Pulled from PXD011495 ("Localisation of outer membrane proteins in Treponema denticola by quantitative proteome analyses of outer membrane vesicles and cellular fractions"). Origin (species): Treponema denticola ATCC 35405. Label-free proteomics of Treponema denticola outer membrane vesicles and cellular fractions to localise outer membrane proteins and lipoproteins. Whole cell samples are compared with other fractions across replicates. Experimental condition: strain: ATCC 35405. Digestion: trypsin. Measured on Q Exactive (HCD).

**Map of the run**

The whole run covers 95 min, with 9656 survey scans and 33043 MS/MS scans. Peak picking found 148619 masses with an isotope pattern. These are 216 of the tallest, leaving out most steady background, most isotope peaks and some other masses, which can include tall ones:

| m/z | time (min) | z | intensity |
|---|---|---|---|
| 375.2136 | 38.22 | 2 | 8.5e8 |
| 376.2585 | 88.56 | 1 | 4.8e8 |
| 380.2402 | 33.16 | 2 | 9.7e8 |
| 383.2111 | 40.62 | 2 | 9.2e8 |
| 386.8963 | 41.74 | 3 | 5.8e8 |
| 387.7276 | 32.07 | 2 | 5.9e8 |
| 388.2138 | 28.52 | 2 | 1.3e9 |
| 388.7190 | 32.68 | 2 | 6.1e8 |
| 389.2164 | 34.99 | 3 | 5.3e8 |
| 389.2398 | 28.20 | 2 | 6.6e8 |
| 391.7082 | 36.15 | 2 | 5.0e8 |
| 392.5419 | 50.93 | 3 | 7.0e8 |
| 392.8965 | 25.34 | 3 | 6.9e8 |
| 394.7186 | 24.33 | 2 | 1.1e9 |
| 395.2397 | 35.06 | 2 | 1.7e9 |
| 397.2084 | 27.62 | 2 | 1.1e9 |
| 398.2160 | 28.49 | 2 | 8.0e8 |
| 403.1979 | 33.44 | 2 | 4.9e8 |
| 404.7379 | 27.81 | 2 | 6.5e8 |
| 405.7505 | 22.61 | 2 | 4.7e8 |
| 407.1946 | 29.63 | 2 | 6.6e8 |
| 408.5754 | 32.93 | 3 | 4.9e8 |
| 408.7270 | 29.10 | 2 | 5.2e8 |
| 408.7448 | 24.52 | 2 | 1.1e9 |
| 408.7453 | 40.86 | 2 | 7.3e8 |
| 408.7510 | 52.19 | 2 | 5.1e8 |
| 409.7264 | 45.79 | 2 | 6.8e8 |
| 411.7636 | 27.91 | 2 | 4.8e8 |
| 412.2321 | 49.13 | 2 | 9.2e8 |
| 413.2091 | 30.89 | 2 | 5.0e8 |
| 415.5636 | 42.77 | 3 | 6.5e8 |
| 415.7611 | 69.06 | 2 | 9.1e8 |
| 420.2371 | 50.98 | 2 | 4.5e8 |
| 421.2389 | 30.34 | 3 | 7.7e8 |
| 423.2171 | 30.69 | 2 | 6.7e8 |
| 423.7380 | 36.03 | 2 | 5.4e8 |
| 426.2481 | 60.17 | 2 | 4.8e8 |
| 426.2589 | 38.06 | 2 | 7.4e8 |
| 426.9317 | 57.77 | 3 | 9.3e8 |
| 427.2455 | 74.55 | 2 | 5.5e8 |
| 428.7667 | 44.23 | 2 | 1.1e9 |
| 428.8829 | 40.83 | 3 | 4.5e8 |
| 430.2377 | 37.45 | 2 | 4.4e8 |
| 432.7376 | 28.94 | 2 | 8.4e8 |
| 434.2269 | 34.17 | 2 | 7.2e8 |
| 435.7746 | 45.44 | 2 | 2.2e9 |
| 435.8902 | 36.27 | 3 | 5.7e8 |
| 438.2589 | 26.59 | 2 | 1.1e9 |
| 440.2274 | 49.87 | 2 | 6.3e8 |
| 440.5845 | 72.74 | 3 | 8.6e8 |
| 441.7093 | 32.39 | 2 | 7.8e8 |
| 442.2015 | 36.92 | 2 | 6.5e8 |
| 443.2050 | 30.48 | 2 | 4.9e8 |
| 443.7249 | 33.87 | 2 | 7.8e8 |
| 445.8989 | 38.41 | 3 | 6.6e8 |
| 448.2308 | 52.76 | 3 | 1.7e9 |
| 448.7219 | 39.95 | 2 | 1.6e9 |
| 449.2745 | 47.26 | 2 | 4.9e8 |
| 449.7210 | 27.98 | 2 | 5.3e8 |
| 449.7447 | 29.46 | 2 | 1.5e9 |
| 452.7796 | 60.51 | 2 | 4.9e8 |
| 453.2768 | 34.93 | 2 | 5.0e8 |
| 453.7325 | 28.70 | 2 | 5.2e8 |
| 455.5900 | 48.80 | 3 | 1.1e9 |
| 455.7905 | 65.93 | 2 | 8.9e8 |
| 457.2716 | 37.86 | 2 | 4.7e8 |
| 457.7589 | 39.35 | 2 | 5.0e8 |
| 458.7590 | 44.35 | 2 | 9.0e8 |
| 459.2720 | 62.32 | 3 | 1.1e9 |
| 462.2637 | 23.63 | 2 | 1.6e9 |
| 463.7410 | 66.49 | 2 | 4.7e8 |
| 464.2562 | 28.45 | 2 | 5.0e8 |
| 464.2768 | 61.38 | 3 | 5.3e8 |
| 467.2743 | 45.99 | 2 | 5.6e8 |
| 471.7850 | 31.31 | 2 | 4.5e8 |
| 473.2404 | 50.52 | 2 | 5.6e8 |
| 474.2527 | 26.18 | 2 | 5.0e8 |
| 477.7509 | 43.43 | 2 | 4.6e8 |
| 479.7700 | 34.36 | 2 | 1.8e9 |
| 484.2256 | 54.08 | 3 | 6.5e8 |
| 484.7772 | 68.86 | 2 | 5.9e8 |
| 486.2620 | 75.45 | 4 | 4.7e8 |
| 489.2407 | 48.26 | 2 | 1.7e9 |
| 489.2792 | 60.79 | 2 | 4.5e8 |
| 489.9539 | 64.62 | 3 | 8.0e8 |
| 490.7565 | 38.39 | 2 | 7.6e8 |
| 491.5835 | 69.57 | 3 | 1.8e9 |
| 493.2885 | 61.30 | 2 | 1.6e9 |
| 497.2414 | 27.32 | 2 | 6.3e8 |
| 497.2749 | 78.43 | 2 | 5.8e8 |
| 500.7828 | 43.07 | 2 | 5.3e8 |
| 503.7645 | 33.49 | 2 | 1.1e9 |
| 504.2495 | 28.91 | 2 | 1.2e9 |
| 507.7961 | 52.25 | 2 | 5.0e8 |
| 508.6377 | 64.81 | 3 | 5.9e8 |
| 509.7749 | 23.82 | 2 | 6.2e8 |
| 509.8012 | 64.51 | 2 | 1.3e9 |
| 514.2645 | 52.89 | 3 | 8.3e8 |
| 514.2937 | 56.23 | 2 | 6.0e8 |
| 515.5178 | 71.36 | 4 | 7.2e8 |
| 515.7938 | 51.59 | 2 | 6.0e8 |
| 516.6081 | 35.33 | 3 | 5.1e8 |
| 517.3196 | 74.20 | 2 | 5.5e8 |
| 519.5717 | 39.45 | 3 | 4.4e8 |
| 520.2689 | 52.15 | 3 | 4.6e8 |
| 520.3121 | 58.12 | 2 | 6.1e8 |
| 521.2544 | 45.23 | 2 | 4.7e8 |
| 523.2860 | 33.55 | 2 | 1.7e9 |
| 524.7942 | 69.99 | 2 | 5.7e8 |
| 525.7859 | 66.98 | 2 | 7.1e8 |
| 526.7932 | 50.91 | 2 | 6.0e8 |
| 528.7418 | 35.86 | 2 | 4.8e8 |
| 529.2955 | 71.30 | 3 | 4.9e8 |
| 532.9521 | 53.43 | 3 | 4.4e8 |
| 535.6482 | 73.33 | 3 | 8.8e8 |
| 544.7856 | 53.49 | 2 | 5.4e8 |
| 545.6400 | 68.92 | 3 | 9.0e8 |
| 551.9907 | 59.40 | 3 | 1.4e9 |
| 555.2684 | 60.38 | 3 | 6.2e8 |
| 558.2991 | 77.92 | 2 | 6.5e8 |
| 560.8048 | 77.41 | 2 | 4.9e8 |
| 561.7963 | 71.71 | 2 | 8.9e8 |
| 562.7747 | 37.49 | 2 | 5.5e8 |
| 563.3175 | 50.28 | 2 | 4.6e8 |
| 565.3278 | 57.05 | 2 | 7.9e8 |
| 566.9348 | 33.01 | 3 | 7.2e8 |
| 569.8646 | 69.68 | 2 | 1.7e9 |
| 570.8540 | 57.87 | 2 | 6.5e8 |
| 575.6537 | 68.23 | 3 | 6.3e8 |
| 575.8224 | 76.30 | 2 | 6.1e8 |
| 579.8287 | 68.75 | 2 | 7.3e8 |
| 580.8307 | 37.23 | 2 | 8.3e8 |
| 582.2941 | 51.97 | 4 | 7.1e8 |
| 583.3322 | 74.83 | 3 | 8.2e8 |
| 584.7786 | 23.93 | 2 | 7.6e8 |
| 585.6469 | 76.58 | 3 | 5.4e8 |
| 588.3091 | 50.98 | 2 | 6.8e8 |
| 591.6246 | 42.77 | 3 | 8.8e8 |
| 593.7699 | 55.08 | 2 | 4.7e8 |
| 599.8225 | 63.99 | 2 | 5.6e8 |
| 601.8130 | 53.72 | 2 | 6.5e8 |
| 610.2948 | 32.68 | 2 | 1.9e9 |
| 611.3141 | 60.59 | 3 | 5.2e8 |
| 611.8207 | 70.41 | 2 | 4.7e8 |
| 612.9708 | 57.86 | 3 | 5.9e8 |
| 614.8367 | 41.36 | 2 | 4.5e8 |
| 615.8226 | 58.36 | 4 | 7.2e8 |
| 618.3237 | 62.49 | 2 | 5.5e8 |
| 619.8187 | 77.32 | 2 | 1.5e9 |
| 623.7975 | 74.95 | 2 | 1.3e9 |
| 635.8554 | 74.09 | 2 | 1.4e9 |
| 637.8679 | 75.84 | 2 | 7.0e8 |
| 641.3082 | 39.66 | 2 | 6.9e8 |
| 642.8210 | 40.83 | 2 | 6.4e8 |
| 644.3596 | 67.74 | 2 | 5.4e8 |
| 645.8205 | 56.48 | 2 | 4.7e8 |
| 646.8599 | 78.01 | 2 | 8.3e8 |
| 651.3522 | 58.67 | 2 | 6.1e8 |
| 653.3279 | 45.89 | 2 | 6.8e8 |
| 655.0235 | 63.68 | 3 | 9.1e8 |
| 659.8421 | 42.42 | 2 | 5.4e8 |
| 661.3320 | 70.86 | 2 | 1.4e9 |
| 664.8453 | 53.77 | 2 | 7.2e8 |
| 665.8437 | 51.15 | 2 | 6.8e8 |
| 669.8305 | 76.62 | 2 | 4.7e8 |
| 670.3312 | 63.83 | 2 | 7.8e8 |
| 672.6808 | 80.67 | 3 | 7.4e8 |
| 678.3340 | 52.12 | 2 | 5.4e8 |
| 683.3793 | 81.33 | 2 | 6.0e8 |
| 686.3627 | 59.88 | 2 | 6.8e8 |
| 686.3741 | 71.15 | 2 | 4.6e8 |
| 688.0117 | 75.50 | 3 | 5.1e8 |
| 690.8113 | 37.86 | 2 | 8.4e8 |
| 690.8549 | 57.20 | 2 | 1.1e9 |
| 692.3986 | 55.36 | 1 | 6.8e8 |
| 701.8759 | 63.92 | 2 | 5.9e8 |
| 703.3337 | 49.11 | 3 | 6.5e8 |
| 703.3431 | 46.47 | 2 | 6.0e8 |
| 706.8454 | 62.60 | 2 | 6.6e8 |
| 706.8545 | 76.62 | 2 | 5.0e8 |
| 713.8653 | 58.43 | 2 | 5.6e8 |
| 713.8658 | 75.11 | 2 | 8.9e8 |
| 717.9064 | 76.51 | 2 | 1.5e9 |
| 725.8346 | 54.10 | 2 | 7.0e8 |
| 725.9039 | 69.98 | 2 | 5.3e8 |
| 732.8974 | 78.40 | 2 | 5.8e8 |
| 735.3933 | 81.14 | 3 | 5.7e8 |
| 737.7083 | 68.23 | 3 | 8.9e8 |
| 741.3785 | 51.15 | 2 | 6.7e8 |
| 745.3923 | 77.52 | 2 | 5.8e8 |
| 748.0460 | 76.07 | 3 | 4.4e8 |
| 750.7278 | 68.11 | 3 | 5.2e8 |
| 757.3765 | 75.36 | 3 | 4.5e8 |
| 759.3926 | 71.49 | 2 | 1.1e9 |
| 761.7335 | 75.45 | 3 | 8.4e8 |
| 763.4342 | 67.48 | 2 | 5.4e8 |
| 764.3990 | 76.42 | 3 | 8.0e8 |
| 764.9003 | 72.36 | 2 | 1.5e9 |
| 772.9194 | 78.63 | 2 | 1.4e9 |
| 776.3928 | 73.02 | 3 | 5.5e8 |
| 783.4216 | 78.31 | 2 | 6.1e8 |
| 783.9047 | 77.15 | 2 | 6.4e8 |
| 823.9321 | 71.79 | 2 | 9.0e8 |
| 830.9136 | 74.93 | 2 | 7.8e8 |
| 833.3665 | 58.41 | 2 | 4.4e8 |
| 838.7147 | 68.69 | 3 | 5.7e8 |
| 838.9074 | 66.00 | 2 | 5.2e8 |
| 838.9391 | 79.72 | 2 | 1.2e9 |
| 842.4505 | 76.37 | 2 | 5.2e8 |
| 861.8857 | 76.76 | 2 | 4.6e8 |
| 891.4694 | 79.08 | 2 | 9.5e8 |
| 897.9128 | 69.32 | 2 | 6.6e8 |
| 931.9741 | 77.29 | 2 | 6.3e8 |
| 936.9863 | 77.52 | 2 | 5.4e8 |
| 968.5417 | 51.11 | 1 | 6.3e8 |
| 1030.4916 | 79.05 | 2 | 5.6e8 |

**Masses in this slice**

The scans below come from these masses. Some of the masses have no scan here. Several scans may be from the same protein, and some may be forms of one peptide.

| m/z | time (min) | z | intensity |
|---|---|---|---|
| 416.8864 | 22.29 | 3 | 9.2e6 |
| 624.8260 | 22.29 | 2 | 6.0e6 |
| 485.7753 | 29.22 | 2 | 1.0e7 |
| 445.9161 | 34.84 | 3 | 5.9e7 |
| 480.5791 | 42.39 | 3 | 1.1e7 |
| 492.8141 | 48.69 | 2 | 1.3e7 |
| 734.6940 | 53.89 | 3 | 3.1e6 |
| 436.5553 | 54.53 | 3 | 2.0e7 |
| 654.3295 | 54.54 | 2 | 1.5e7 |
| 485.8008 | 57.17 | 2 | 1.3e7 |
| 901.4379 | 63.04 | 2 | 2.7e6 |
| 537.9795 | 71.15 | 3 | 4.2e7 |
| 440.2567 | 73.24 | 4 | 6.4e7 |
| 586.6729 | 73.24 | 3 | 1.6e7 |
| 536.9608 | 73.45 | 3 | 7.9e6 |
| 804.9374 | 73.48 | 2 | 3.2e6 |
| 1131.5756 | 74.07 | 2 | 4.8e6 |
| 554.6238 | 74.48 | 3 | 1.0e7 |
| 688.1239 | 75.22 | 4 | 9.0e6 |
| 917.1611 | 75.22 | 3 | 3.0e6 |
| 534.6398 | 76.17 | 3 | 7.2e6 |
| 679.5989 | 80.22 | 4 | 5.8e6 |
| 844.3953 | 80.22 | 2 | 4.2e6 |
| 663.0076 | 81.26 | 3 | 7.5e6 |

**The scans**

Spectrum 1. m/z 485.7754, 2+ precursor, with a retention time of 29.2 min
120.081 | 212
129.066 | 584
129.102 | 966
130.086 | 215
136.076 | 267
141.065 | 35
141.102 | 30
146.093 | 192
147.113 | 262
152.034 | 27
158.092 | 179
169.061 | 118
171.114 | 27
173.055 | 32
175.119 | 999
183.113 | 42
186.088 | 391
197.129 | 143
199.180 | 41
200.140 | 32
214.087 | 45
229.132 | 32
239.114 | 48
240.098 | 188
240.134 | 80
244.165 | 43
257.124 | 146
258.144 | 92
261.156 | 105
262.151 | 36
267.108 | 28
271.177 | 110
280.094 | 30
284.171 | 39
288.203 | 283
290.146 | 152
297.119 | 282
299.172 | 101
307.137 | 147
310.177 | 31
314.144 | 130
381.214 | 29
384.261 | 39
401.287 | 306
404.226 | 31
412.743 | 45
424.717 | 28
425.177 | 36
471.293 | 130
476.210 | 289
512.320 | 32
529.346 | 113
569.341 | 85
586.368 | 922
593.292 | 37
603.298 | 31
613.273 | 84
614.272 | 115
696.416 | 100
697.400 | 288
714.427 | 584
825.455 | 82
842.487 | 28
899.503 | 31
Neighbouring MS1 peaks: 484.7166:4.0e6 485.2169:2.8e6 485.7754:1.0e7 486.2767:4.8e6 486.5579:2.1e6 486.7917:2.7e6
Best candidate: AGQQGQLLR
How sure: 99%
Source protein: Chaperone protein ClpB (clpB, Q73K92)
Assignments: 129.066 b2; 158.092 y1-NH3; 175.119 y1; 186.088 internal-GQ; 229.132 a3; 239.114 b3-H2O; 240.098 b3-NH3; 257.124 b3; 271.177 y2-NH3; 288.203 y2; 299.172 internal-GQL; 314.144 internal-GQQ; 384.261 y3-NH3; 401.287 y3; 425.177 b5-NH3; 512.320 y4-NH3; 529.346 y4; 569.341 y5-NH3; 586.368 y5; 697.400 y6-NH3; 714.427 y6; 825.455 y7-NH3; 842.487 y7; 899.503 y8

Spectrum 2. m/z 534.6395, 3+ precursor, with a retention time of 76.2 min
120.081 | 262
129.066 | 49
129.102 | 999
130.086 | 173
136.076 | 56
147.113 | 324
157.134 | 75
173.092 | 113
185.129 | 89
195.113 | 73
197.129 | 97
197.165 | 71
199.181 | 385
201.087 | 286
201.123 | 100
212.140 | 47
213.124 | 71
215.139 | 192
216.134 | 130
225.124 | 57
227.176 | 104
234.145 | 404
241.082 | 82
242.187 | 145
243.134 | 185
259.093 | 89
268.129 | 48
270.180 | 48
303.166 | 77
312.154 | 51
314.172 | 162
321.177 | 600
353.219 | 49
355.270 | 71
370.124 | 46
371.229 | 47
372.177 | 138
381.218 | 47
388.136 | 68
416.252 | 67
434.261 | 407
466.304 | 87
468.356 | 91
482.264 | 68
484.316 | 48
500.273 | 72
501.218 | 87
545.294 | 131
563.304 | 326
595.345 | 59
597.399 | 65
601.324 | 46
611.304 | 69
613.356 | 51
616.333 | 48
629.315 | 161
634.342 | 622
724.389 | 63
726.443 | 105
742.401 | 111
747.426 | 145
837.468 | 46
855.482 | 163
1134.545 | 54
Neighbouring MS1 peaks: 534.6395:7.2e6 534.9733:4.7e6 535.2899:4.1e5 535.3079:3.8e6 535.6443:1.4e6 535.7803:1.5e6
Best candidate: LLKLEEELAELSSK
How sure: 99%
Source protein: Chaperone protein ClpB (clpB, Q73K92)
Assignments: 129.102 y1-H2O; 130.086 y1-NH3; 147.113 y1; 157.134 internal-LA-CO; 173.092 internal-AE-CO; 185.129 internal-LA; 199.181 a2; 201.087 internal-AE; 201.123 internal-LS; 215.139 internal-LE-CO; 216.134 y2-H2O; 225.124 internal-LE-H2O; 227.176 b2; 234.145 y2; 241.082 internal-EE-H2O; 242.187 internal-LK; 243.134 internal-LE; 259.093 internal-EE; 303.166 y3-H2O; 314.172 internal-ELA; 321.177 y3; 353.219 internal-KLE-H2O; 355.270 b3; 370.124 internal-EEE-H2O; 371.229 internal-KLE; 372.177 internal-LEE; 388.136 internal-EEE; 416.252 y4-H2O; 434.261 y4; 468.356 b4; 484.316 internal-LKLE; 500.273 internal-KLEE; 501.218 internal-LEEE; 545.294 y5-H2O; 563.304 y5; 597.399 b5; 616.333 y6-H2O; 634.342 y6; 726.443 b6; 747.426 y7; 837.468 b7-H2O; 855.482 b7; 1134.545 y10

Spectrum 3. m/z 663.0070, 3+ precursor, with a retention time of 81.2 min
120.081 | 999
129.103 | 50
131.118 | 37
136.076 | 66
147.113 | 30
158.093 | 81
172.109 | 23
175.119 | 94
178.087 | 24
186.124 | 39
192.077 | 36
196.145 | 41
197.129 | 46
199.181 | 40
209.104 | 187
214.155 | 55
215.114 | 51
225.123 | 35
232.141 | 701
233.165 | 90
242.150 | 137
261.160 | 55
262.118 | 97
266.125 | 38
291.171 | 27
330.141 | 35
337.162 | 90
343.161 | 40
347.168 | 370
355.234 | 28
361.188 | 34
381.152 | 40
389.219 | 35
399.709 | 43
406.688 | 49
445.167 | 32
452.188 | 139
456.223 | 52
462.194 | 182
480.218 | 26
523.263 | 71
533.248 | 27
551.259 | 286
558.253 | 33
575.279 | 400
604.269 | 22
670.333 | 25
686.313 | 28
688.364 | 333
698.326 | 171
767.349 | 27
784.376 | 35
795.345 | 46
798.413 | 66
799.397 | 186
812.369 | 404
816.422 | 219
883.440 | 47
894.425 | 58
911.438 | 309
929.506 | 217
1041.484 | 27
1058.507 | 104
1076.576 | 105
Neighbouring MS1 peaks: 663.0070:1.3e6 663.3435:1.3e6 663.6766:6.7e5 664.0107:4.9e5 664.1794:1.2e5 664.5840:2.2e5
Best candidate: AHQDVFNVFLQILDDGR
How sure: 99%
Source protein: Chaperone protein ClpB (clpB, Q73K92)
Assignments: 120.081 immonium F; 158.093 y1-NH3; 175.119 y1; 209.104 b2; 214.155 internal-LQ-CO; 215.114 y2-NH3; 232.141 y2; 233.165 internal-FL-CO; 242.150 internal-LQ; 261.160 internal-FL; 262.118 internal-FN; 266.125 internal-HQ; 330.141 y3-NH3; 337.162 b3; 343.161 internal-QDV; 347.168 y3; 355.234 internal-LQI; 361.188 internal-VFN; 381.152 internal-HQD; 389.219 internal-FLQ; 399.709 y7-H2O++; 406.688 b7++; 445.167 y4-NH3; 452.188 b4; 456.223 b8++; 462.194 y4; 480.218 internal-HQDV; 523.263 a5; 533.248 b5-H2O; 551.259 b5; 558.253 y5-NH3; 575.279 y5; 670.333 a6; 688.364 y6; 698.326 b6; 784.376 a7; 795.345 b7-NH3; 798.413 y7-H2O; 799.397 y7-NH3; 812.369 b7; 816.422 y7; 883.440 a8; 911.438 b8; 929.506 y8; 1041.484 b9-NH3; 1058.507 b9; 1076.576 y9

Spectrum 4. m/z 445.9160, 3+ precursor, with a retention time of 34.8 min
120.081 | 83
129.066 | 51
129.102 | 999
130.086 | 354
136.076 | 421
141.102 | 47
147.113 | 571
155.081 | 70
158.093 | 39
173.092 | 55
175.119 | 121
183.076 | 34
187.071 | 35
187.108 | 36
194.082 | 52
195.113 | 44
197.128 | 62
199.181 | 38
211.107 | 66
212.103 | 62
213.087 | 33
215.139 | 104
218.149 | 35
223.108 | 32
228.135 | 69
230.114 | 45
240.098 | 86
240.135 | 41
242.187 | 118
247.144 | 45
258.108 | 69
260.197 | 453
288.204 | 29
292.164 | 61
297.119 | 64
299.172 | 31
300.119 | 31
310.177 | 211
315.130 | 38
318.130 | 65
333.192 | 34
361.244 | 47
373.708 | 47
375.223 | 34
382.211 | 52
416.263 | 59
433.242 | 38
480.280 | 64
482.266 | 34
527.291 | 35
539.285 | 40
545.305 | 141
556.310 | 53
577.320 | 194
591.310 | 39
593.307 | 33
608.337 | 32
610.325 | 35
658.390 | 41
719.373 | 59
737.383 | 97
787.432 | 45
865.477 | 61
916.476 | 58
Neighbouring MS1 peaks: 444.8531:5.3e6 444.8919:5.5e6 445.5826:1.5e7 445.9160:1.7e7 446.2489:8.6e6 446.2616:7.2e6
Best candidate: KYKEELEQLR
How sure: 99%
Source protein: Chaperone protein ClpB (clpB, Q73K92)
Assignments: 136.076 immonium Y; 158.093 y1-NH3; 175.119 y1; 288.204 y2; 292.164 b2; 416.263 y3; 527.291 y4-H2O; 545.305 y4; 658.390 y5; 787.432 y6; 916.476 y7

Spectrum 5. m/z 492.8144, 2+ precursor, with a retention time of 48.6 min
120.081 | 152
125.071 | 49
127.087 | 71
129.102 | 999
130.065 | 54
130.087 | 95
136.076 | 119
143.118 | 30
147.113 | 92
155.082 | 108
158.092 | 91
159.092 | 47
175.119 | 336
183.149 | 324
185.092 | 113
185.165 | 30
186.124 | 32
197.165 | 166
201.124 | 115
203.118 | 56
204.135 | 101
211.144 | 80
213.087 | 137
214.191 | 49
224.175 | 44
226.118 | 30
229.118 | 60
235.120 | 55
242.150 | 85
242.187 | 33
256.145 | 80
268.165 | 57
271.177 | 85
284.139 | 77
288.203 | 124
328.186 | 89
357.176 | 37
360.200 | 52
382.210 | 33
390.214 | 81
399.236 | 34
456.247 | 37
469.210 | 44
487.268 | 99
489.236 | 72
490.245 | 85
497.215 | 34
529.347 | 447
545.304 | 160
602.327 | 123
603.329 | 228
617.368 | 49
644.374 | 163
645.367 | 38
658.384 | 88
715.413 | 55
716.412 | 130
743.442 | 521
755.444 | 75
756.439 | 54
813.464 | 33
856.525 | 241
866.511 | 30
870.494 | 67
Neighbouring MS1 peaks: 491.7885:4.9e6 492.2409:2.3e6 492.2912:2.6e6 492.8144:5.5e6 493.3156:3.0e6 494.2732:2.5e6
Best candidate: KIVDIQLR
How sure: 99%
Source protein: Chaperone protein ClpB (clpB, Q73K92)
Assignments: 158.092 y1-NH3; 175.119 y1; 214.191 a2; 224.175 b2-H2O; 242.187 b2; 271.177 y2-NH3; 288.203 y2; 328.186 internal-IVD; 357.176 internal-DIQ; 399.236 y3-NH3; 456.247 internal-VDIQ; 529.347 y4; 644.374 y5; 743.442 y6; 856.525 y7
Probable second peptide in the scan: LGPLLEQGR/2 at m/z 491.79, with 268.165 b3; 360.200 y3; 602.327 y5; 715.413 y6

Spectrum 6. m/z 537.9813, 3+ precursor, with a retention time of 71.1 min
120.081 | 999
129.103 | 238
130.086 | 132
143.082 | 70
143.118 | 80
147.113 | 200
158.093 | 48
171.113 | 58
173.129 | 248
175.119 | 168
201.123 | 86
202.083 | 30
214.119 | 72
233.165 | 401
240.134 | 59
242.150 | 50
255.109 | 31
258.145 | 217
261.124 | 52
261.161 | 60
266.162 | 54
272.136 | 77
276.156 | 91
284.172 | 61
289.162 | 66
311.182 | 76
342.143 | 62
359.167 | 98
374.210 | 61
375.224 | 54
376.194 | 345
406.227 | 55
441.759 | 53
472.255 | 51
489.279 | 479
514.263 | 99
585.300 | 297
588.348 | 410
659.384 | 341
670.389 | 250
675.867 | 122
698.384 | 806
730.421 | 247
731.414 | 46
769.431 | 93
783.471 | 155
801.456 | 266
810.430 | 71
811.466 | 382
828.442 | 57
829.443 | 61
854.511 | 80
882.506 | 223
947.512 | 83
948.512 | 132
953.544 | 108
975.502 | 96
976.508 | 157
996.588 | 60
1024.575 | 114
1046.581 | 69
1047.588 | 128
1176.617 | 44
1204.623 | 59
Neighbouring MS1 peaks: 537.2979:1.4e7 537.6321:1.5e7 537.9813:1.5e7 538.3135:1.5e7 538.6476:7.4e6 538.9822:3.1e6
Best candidate: IRDEALIAAAVLSNR
How sure: 90%
Source protein: Chaperone protein ClpB (clpB, Q73K92)
Assignments: 143.082 internal-AA; 143.118 internal-AV-CO; 158.093 y1-NH3; 171.113 internal-AV; 173.129 internal-LS-CO; 175.119 y1; 201.123 internal-LS; 202.083 internal-SN; 214.119 internal-AAA; 242.150 internal-AAV; 272.136 y2-NH3; 289.162 y2; 359.167 y3-NH3; 376.194 y3; 441.759 b8++; 472.255 y4-NH3; 489.279 y4; 514.263 b4; 585.300 b5; 588.348 y5; 659.384 y6; 670.389 a6; 698.384 b6; 730.421 y7; 783.471 a7; 801.456 y8; 811.466 b7; 854.511 a8; 882.506 b8; 953.544 b9; 996.588 a10; 1024.575 b10

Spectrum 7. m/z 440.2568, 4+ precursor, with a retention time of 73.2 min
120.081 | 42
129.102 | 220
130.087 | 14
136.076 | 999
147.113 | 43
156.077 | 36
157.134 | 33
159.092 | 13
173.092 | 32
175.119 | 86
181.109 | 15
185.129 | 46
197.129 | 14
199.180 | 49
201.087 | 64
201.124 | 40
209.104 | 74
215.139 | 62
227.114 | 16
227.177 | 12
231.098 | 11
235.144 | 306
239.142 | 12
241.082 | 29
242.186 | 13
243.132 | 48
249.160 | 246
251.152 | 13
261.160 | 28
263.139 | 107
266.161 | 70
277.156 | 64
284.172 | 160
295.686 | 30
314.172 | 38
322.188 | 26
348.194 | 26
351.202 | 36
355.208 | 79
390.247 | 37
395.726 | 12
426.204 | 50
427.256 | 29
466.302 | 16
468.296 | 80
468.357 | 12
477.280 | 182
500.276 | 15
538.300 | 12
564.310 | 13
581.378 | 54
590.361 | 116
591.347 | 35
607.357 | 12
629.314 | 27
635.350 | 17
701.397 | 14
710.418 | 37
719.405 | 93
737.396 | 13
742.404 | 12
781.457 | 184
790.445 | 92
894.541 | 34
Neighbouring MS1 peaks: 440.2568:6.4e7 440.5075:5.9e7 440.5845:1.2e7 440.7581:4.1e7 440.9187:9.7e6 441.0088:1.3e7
Relative to scan 2, the neutral mass is about 156.10 Da heavier. The peaks in common include scan 2's b2 and b4. Moved by the same mass: that scan's y2 to 390.247 (y3 here), y3 to 477.280 (y4 here), y4 to 590.361 (y5 here), y5 to 719.405 (y6 here), y6 to 790.445 (y7 here).
Best candidate: LLKLEEELAELSSKR
How sure: 99%
Source protein: Chaperone protein ClpB (clpB, Q73K92)
Assignments: 175.119 y1; 199.180 a2; 227.177 b2; 239.142 y4++; 295.686 y5++; 351.202 y6-H2O++; 355.208 b6-NH3++; 390.247 y3; 395.726 y7++; 468.357 b4; 477.280 y4; 590.361 y5; 701.397 y6-H2O; 719.405 y6; 790.445 y7

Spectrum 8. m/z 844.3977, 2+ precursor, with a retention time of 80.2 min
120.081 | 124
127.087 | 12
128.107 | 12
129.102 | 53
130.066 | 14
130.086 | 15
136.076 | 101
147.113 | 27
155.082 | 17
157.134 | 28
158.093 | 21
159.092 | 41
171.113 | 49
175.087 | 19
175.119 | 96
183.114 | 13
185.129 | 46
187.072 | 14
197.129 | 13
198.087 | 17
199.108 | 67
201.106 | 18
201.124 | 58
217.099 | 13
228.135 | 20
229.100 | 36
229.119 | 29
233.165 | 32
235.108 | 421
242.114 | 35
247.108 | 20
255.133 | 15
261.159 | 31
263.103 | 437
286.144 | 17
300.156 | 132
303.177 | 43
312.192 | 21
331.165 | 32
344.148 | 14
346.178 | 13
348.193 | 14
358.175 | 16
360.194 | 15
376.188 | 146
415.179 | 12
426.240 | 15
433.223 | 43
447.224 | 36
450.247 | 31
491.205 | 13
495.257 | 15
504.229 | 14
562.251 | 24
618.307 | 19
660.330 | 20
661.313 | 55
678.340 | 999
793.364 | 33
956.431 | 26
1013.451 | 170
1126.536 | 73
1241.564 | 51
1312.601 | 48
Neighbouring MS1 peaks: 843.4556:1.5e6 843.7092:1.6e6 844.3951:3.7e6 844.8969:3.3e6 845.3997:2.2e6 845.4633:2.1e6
Best candidate: DFLADIGYDPMFGAR
How sure: 99%
Source protein: Chaperone protein ClpB (clpB, Q73K92)
Assignments: 120.081 immonium F; 136.076 immonium Y; 157.134 internal-LA-CO; 158.093 y1-NH3; 171.113 internal-IG; 175.119 y1; 185.129 internal-LA; 187.072 internal-AD; 201.106 internal-PM-CO; 201.124 internal-DI-CO; 229.100 internal-PM; 229.119 internal-DI; 233.165 internal-FL-CO; 235.108 a2; 261.159 internal-FL; 263.103 b2; 300.156 internal-LAD; 303.177 y3; 348.193 a3; 358.175 b3-H2O; 376.188 b3; 433.223 y4-NH3; 447.224 b4; 450.247 y4; 504.229 internal-PMFGA; 562.251 b5; 661.313 y6-NH3; 678.340 y6; 793.364 y7; 956.431 y8; 1013.451 y9; 1126.536 y10; 1241.564 y11; 1312.601 y12

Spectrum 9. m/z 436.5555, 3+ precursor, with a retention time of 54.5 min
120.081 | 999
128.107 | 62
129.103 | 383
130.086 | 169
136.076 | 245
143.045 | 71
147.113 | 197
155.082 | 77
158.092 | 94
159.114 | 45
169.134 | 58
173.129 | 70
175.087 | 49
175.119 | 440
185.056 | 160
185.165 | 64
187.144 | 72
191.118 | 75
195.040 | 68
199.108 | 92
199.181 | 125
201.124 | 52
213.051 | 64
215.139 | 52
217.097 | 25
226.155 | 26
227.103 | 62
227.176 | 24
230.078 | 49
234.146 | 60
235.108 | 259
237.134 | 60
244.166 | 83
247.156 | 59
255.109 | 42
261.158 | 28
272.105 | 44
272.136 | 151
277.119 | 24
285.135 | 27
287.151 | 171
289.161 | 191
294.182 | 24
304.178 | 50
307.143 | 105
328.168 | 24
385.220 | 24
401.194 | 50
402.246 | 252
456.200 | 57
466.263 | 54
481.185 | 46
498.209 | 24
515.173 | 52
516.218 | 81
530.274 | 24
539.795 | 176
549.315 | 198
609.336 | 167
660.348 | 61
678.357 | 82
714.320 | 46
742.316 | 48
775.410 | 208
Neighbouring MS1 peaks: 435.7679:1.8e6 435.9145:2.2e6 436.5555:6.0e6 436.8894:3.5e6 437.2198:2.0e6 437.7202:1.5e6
Best candidate: DNFRPEFLNR
How sure: 99%
Source protein: Chaperone protein ClpB (clpB, Q73K92)
Assignments: 120.081 immonium F; 158.092 y1-NH3; 175.119 y1; 199.108 internal-PE-CO; 213.051 b2-NH3; 227.103 internal-PE; 230.078 b2; 261.158 internal-FL; 272.136 y2-NH3; 277.119 internal-EF; 289.161 y2; 304.178 internal-FR; 307.143 b5-NH3++; 385.220 y3-NH3; 402.246 y3; 466.263 y7++; 516.218 b4-NH3; 530.274 internal-FRPE; 539.795 y8++; 549.315 y4; 660.348 y5-H2O; 678.357 y5; 742.316 b6-NH3; 775.410 y6

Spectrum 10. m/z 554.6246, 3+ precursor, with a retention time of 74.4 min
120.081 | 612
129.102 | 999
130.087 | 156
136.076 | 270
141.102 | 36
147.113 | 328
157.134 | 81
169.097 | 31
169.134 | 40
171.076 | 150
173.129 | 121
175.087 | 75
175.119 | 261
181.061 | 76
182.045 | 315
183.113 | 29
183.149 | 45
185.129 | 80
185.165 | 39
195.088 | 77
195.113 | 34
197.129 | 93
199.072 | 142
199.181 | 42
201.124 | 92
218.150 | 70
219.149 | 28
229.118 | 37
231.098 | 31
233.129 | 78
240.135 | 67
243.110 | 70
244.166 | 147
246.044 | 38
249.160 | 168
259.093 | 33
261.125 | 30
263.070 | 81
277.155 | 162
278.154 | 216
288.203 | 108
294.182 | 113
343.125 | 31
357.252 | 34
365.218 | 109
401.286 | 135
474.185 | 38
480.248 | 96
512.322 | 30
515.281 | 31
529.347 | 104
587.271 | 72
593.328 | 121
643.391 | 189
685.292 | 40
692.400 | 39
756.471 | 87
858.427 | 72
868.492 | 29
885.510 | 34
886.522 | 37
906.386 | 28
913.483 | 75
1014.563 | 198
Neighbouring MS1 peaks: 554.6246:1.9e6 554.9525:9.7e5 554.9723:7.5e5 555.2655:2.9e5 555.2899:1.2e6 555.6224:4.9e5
Best candidate: DM[+15.9949]GSIKEEINQILR
How sure: 99%
Source protein: Chaperone protein ClpB (clpB, Q73K92)
Assignments: 175.119 y1; 199.072 b2-CH4SO; 263.070 b2; 288.203 y2; 343.125 b4-CH4SO; 401.286 y3; 512.322 y4-NH3; 529.347 y4; 643.391 y5; 756.471 y6; 868.492 y7-NH3; 885.510 y7; 906.386 b8; 1014.563 y8

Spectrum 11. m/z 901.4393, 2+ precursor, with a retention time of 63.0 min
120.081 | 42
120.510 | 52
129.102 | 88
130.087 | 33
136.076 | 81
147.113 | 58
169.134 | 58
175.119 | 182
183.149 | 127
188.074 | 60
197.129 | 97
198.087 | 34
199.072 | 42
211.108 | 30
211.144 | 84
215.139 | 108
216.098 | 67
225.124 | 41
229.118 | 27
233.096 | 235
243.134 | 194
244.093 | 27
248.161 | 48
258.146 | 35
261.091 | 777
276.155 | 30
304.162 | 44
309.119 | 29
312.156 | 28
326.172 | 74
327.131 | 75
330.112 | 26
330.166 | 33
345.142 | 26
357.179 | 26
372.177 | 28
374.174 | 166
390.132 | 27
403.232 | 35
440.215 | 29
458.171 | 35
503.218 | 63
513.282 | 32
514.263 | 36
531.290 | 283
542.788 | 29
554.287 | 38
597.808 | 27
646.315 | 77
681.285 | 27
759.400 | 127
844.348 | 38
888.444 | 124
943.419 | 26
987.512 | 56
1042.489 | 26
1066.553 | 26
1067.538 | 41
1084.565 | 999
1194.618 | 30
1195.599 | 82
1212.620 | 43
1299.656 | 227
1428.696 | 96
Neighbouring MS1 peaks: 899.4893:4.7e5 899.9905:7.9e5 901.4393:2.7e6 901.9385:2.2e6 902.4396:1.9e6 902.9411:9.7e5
Best candidate: MEIESQPVELDQVER
How sure: 99%
Source protein: Chaperone protein ClpB (clpB, Q73K92)
Assignments: 169.134 internal-PV-CO; 175.119 y1; 197.129 internal-PV; 198.087 internal-SQ-H2O; 211.108 internal-VE-H2O; 215.139 internal-EI-CO; 216.098 internal-SQ; 225.124 internal-EI-H2O; 229.118 internal-VE; 233.096 a2; 243.134 internal-EI; 244.093 internal-DQ; 261.091 b2; 304.162 y2; 312.156 internal-IES-H2O; 326.172 internal-PVE; 327.131 internal-ESQ-H2O; 330.166 internal-IES; 345.142 internal-ESQ; 357.179 internal-LDQ; 372.177 internal-EIE; 374.174 b3; 403.232 y3; 503.218 b4; 513.282 y4-H2O; 514.263 y4-NH3; 531.290 y4; 542.788 y9++; 554.287 internal-PVELD; 597.808 y10-H2O++; 646.315 y5; 759.400 y6; 888.444 y7; 987.512 y8; 1066.553 y9-H2O; 1067.538 y9-NH3; 1084.565 y9; 1194.618 y10-H2O; 1195.599 y10-NH3; 1212.620 y10; 1299.656 y11; 1428.696 y12

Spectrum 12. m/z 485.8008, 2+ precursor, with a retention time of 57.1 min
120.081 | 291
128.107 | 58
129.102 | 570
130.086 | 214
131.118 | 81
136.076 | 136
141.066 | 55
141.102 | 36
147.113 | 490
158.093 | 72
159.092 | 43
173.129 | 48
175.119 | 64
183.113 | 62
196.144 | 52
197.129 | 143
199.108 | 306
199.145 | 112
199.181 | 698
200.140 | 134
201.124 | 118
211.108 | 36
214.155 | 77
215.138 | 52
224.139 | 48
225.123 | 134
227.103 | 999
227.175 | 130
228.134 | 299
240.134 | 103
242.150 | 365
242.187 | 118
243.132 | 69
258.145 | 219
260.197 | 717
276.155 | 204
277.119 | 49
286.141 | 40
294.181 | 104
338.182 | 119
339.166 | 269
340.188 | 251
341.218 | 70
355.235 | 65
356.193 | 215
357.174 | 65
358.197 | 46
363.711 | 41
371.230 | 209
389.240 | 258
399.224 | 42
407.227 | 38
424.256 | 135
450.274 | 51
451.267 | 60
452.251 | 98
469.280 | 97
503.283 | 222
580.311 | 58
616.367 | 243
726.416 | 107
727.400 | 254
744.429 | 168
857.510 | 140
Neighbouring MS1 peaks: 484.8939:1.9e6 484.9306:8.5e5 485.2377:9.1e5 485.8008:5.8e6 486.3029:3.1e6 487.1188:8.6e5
Best candidate: ILQLNIEK
How sure: 99%
Source protein: Chaperone protein ClpB (clpB, Q73K92)
Assignments: 129.102 y1-H2O; 130.086 y1-NH3; 147.113 y1; 199.181 a2; 227.175 b2; 258.145 y2-H2O; 276.155 y2; 341.218 internal-LNI; 355.235 b3; 356.193 internal-QLN; 363.711 y6-H2O++; 371.230 y3-H2O; 389.240 y3; 469.280 internal-LQLN; 503.283 y4; 616.367 y5; 726.416 y6-H2O; 727.400 y6-NH3; 744.429 y6; 857.510 y7

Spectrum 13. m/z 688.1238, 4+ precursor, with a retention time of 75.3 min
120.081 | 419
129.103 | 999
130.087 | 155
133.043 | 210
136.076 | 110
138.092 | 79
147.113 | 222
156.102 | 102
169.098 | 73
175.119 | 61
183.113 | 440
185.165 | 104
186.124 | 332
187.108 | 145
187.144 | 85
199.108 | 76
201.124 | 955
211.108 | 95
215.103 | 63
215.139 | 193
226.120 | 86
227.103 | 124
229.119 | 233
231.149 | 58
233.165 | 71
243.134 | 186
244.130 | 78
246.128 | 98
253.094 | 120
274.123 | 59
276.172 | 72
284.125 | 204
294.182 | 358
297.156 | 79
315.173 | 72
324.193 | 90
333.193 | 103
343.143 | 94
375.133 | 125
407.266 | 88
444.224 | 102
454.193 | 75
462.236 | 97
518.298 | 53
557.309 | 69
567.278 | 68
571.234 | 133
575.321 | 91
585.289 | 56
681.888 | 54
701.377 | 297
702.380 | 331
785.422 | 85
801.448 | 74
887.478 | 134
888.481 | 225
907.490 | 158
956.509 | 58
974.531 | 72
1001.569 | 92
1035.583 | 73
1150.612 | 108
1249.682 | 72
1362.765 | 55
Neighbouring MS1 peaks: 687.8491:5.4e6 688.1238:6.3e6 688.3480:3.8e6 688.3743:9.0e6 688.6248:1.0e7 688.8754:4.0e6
Best candidate: EVLEGKFPEGSTILVDKGENSLIFK
How sure: 90%
Source protein: Chaperone protein ClpB (clpB, Q73K92)
Assignments: 120.081 immonium F; 129.103 y1-H2O; 130.087 y1-NH3; 147.113 y1; 201.124 a2; 211.108 b2-H2O; 229.119 b2; 276.172 y2-H2O; 284.125 internal-PEG; 294.182 y2; 324.193 b3-H2O; 333.193 internal-GKF; 407.266 y3; 462.236 internal-EGKF; 518.298 y9++; 585.289 internal-PEGSTI; 681.888 y12++; 785.422 b7-H2O; 907.490 y8; 1035.583 y9; 1150.612 y10; 1249.682 y11; 1362.765 y12

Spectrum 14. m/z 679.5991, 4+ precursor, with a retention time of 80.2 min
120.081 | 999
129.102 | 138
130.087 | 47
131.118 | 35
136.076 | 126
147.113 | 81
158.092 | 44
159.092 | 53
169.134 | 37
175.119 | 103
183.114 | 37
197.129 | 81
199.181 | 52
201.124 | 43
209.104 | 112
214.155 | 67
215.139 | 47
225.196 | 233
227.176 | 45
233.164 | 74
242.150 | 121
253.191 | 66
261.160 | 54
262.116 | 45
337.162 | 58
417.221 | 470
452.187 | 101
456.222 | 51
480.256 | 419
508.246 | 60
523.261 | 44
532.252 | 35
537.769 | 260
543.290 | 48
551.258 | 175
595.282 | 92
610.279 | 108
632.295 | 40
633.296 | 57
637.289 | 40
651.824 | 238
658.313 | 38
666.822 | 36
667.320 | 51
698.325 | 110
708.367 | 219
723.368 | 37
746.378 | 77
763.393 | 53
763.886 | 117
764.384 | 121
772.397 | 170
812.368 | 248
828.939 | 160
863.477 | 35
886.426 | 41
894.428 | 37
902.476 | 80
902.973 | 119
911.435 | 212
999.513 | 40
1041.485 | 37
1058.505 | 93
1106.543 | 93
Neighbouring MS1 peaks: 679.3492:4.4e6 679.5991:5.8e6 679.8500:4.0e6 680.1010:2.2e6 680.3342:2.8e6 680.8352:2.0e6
Best candidate: AHQDVFNVFLQILDDGRLTDGQGR selected as M+1
How sure: 99%
Source protein: Chaperone protein ClpB (clpB, Q73K92)
Assignments: 120.081 immonium F; 158.092 y1-NH3; 175.119 y1; 197.129 internal-LT-H2O; 199.181 internal-IL-CO; 209.104 b2; 214.155 internal-LQ-CO; 215.139 internal-LT; 227.176 internal-IL; 233.164 internal-FL-CO; 242.150 internal-LQ; 261.160 internal-FL; 337.162 b3; 417.221 y4; 452.187 b4; 456.222 b8++; 480.256 y9++; 523.261 a5; 532.252 y5; 537.769 y10++; 551.258 b5; 595.282 y11++; 633.296 y6; 651.824 y12++; 698.325 b6; 708.367 y13++; 746.378 y7; 763.393 y14-H2O++; 763.886 y14-NH3++; 764.384 y14-NH3++ 13C; 772.397 y14++; 812.368 b7; 828.939 y15++; 902.476 y8; 911.435 b8; 1041.485 b9-NH3; 1058.505 b9

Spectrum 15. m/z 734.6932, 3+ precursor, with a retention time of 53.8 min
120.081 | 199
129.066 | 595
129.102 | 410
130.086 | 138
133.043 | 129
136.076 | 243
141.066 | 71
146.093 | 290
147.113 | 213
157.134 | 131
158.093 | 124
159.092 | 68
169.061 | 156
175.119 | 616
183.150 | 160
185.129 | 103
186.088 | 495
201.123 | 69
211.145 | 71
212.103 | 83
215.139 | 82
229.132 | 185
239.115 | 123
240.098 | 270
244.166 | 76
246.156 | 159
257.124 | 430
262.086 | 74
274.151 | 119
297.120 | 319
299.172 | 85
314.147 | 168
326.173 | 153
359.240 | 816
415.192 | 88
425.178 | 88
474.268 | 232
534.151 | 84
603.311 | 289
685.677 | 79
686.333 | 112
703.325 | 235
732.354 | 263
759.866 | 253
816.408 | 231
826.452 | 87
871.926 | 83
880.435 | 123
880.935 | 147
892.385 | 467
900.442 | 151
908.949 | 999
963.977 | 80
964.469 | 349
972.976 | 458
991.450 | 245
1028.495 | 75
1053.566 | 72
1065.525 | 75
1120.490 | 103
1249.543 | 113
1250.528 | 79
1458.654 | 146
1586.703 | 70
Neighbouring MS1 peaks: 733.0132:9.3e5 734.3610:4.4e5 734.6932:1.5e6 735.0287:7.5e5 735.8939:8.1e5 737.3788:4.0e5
Best candidate: AGQQGQLLREEVC[+57.0215]EEDIAR selected as M+1
How sure: 99%
Source protein: Chaperone protein ClpB (clpB, Q73K92)
Assignments: 129.066 b2; 133.043 immonium C(cam); 157.134 internal-IA-CO; 158.093 y1-NH3; 175.119 y1; 185.129 internal-IA; 186.088 internal-GQ; 229.132 a3; 239.115 b3-H2O; 240.098 b3-NH3; 246.156 y2; 257.124 b3; 299.172 internal-GQL; 314.147 internal-GQQ; 359.240 y3; 415.192 internal-REE; 425.178 b5-NH3; 474.268 y4; 534.151 internal-C[+57.0215]EED; 603.311 y5; 703.325 y11++; 732.354 y6; 759.866 y12++; 816.408 y13++; 871.926 y14-NH3++; 880.435 y14++; 880.935 y14++ 13C; 892.385 y7; 900.442 y15-NH3++; 908.949 y15++; 963.977 y16-H2O++; 964.469 y16-NH3++; 972.976 y16++; 991.450 y8; 1028.495 y17-NH3++; 1065.525 y18++; 1120.490 y9; 1249.543 y10

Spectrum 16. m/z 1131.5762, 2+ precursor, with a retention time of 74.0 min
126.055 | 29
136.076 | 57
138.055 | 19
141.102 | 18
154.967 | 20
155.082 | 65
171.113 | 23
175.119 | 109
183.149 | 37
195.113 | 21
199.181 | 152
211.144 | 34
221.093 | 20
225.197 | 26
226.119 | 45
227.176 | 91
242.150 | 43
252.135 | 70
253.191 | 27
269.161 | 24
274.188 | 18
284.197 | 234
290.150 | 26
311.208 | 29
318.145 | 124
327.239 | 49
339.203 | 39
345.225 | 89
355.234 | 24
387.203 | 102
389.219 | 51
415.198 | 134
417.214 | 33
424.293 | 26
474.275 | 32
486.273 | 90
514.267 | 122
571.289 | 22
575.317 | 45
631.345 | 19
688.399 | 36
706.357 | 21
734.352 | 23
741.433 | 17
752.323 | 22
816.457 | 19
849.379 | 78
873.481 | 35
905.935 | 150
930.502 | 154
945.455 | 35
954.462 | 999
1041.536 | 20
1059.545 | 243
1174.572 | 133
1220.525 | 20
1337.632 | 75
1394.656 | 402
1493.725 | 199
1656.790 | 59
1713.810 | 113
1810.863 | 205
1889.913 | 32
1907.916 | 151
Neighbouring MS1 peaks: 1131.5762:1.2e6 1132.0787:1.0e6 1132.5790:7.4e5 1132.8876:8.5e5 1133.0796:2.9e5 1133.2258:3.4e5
Best candidate: LIGAPPGYVGYDEGGQLTEAVR
How sure: 99%
Source protein: Chaperone protein ClpB (clpB, Q73K92)
Assignments: 136.076 immonium Y; 155.082 internal-PG; 171.113 internal-IG; 175.119 y1; 195.113 internal-PP; 199.181 a2; 221.093 internal-GY; 226.119 internal-GAP; 227.176 b2; 242.150 internal-QL; 252.135 internal-PPG; 274.188 y2; 284.197 b3; 318.145 internal-PGY; 327.239 a4; 339.203 internal-IGAP; 345.225 y3; 355.234 b4; 415.198 internal-PPGY; 417.214 internal-PGYV; 514.267 internal-PPGYV; 571.289 internal-PPGYVG; 575.317 y5; 688.399 y6; 816.457 y7; 873.481 y8; 905.935 y17++; 930.502 y9; 945.455 y18-H2O++; 954.462 y18++; 1041.536 y10-H2O; 1059.545 y10; 1174.572 y11; 1337.632 y12; 1394.656 y13; 1493.725 y14; 1656.790 y15; 1713.810 y16; 1810.863 y17; 1889.913 y18-H2O; 1907.916 y18

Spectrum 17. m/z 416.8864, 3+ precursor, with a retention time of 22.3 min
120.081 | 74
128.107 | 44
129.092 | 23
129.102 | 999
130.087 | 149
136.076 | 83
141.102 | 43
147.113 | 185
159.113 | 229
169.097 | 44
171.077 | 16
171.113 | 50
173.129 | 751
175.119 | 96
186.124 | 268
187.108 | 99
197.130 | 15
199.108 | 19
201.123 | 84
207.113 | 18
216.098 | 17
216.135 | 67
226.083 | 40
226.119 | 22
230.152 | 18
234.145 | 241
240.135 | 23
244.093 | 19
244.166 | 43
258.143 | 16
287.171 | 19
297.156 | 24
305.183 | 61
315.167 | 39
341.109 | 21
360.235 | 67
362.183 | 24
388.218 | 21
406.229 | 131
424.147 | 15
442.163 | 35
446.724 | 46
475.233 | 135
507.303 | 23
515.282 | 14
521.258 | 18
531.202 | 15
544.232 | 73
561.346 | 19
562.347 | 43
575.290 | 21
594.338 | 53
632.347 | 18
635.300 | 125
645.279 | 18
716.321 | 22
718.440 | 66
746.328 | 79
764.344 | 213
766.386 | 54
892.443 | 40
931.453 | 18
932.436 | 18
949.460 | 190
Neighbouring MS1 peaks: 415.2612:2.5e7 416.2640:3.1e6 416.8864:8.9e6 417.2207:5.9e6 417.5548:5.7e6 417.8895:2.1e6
Best candidate: VSIGKENDTASK
How sure: 99%
Source protein: Chaperone protein ClpB (clpB, Q73K92)
Assignments: 129.102 y1-H2O; 130.087 y1-NH3; 147.113 y1; 159.113 a2; 169.097 b2-H2O; 187.108 b2; 216.135 y2-H2O; 234.145 y2; 240.135 internal-SIG-H2O; 258.143 internal-SIG; 287.171 y3-H2O; 297.156 internal-GKE-H2O; 305.183 y3; 315.167 internal-GKE; 388.218 y4-H2O; 406.229 y4; 446.724 y8++; 475.233 y9++; 521.258 y5; 575.290 y11++; 635.300 y6; 746.328 y7-H2O; 764.344 y7; 892.443 y8; 931.453 y9-H2O; 932.436 y9-NH3; 949.460 y9

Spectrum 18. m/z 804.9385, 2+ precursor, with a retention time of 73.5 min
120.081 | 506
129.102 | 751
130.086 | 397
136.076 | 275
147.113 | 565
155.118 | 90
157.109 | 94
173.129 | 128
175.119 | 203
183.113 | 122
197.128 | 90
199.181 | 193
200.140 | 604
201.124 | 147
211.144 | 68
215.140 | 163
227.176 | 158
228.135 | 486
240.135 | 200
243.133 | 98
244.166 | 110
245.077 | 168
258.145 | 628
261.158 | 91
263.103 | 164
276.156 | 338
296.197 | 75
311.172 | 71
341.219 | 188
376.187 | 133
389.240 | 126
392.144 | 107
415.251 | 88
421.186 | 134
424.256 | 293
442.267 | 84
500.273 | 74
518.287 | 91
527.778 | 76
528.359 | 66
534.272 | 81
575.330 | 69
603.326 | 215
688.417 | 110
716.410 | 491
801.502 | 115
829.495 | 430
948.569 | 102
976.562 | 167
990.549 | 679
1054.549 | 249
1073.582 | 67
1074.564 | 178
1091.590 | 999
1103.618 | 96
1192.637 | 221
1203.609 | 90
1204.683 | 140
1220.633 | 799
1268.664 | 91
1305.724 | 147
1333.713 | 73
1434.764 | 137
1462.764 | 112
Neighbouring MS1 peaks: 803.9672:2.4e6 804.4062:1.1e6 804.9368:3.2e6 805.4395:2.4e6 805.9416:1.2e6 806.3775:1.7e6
Best candidate: RPYSVILFDEIEK
How sure: 99%
Source protein: Chaperone protein ClpB (clpB, Q73K92)
Assignments: 120.081 immonium F; 129.102 y1-H2O; 130.086 y1-NH3; 136.076 immonium Y; 147.113 y1; 199.181 internal-IL-CO; 215.140 internal-EI-CO; 227.176 internal-IL; 243.133 internal-EI; 245.077 internal-DE; 258.145 y2-H2O; 261.158 internal-LF; 263.103 internal-FD; 276.156 y2; 376.187 internal-LFD; 389.240 y3; 392.144 internal-FDE; 415.251 b7++; 500.273 y4-H2O; 518.287 y4; 575.330 a5; 603.326 b5; 688.417 a6; 716.410 b6; 801.502 a7; 829.495 b7; 948.569 a8; 976.562 b8; 1073.582 b9-H2O; 1074.564 b9-NH3; 1091.590 b9; 1192.637 y10; 1203.609 b10-NH3; 1220.633 b10; 1305.724 a11; 1333.713 b11; 1434.764 y12-H2O; 1462.764 b12

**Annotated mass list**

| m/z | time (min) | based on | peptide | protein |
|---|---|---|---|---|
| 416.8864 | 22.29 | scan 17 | VSIGKENDTASK | clpB |
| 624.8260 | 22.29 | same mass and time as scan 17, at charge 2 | VSIGKENDTASK | clpB |
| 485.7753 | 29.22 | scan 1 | AGQQGQLLR | clpB |
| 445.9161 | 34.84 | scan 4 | KYKEELEQLR | clpB |
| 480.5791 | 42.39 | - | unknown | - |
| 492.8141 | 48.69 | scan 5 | KIVDIQLR | clpB |
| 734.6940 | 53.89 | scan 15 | AGQQGQLLREEVC[+57.0215]EEDIAR selected as M+1 | clpB |
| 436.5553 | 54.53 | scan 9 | DNFRPEFLNR | clpB |
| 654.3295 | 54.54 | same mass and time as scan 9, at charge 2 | DNFRPEFLNR | clpB |
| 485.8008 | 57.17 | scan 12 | ILQLNIEK | clpB |
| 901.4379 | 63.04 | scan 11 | MEIESQPVELDQVER | clpB |
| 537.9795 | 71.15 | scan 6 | IRDEALIAAAVLSNR | clpB |
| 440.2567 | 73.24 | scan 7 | LLKLEEELAELSSKR | clpB |
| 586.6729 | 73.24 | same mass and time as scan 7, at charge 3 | LLKLEEELAELSSKR | clpB |
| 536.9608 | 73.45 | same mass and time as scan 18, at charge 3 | RPYSVILFDEIEK | clpB |
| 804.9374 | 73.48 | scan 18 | RPYSVILFDEIEK | clpB |
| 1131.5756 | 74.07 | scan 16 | LIGAPPGYVGYDEGGQLTEAVR | clpB |
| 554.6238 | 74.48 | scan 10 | DM[+15.9949]GSIKEEINQILR | clpB |
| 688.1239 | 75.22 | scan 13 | EVLEGKFPEGSTILVDKGENSLIFK | clpB |
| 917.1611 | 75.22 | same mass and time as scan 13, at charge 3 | EVLEGKFPEGSTILVDKGENSLIFK | clpB |
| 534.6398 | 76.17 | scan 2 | LLKLEEELAELSSK | clpB |
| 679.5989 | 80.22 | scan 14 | AHQDVFNVFLQILDDGRLTDGQGR selected as M+1 | clpB |
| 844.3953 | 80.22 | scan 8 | DFLADIGYDPMFGAR | clpB |
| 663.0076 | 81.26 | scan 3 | AHQDVFNVFLQILDDGR | clpB |

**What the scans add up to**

- Scans 1, 2, 3, 4, 5, 6, 7, 8, 9, 10, 11, 12, 13, 14, 15, 16, 17 and 18: 18 peptides of Chaperone protein ClpB (clpB, Q73K92). These scans cover residues 365-379, 403-417, 419-438, 441-455, 474-483, 524-542, 650-671, 673-709, 734-757, 774-781, 802-816 and 833-857 of its 859 residues.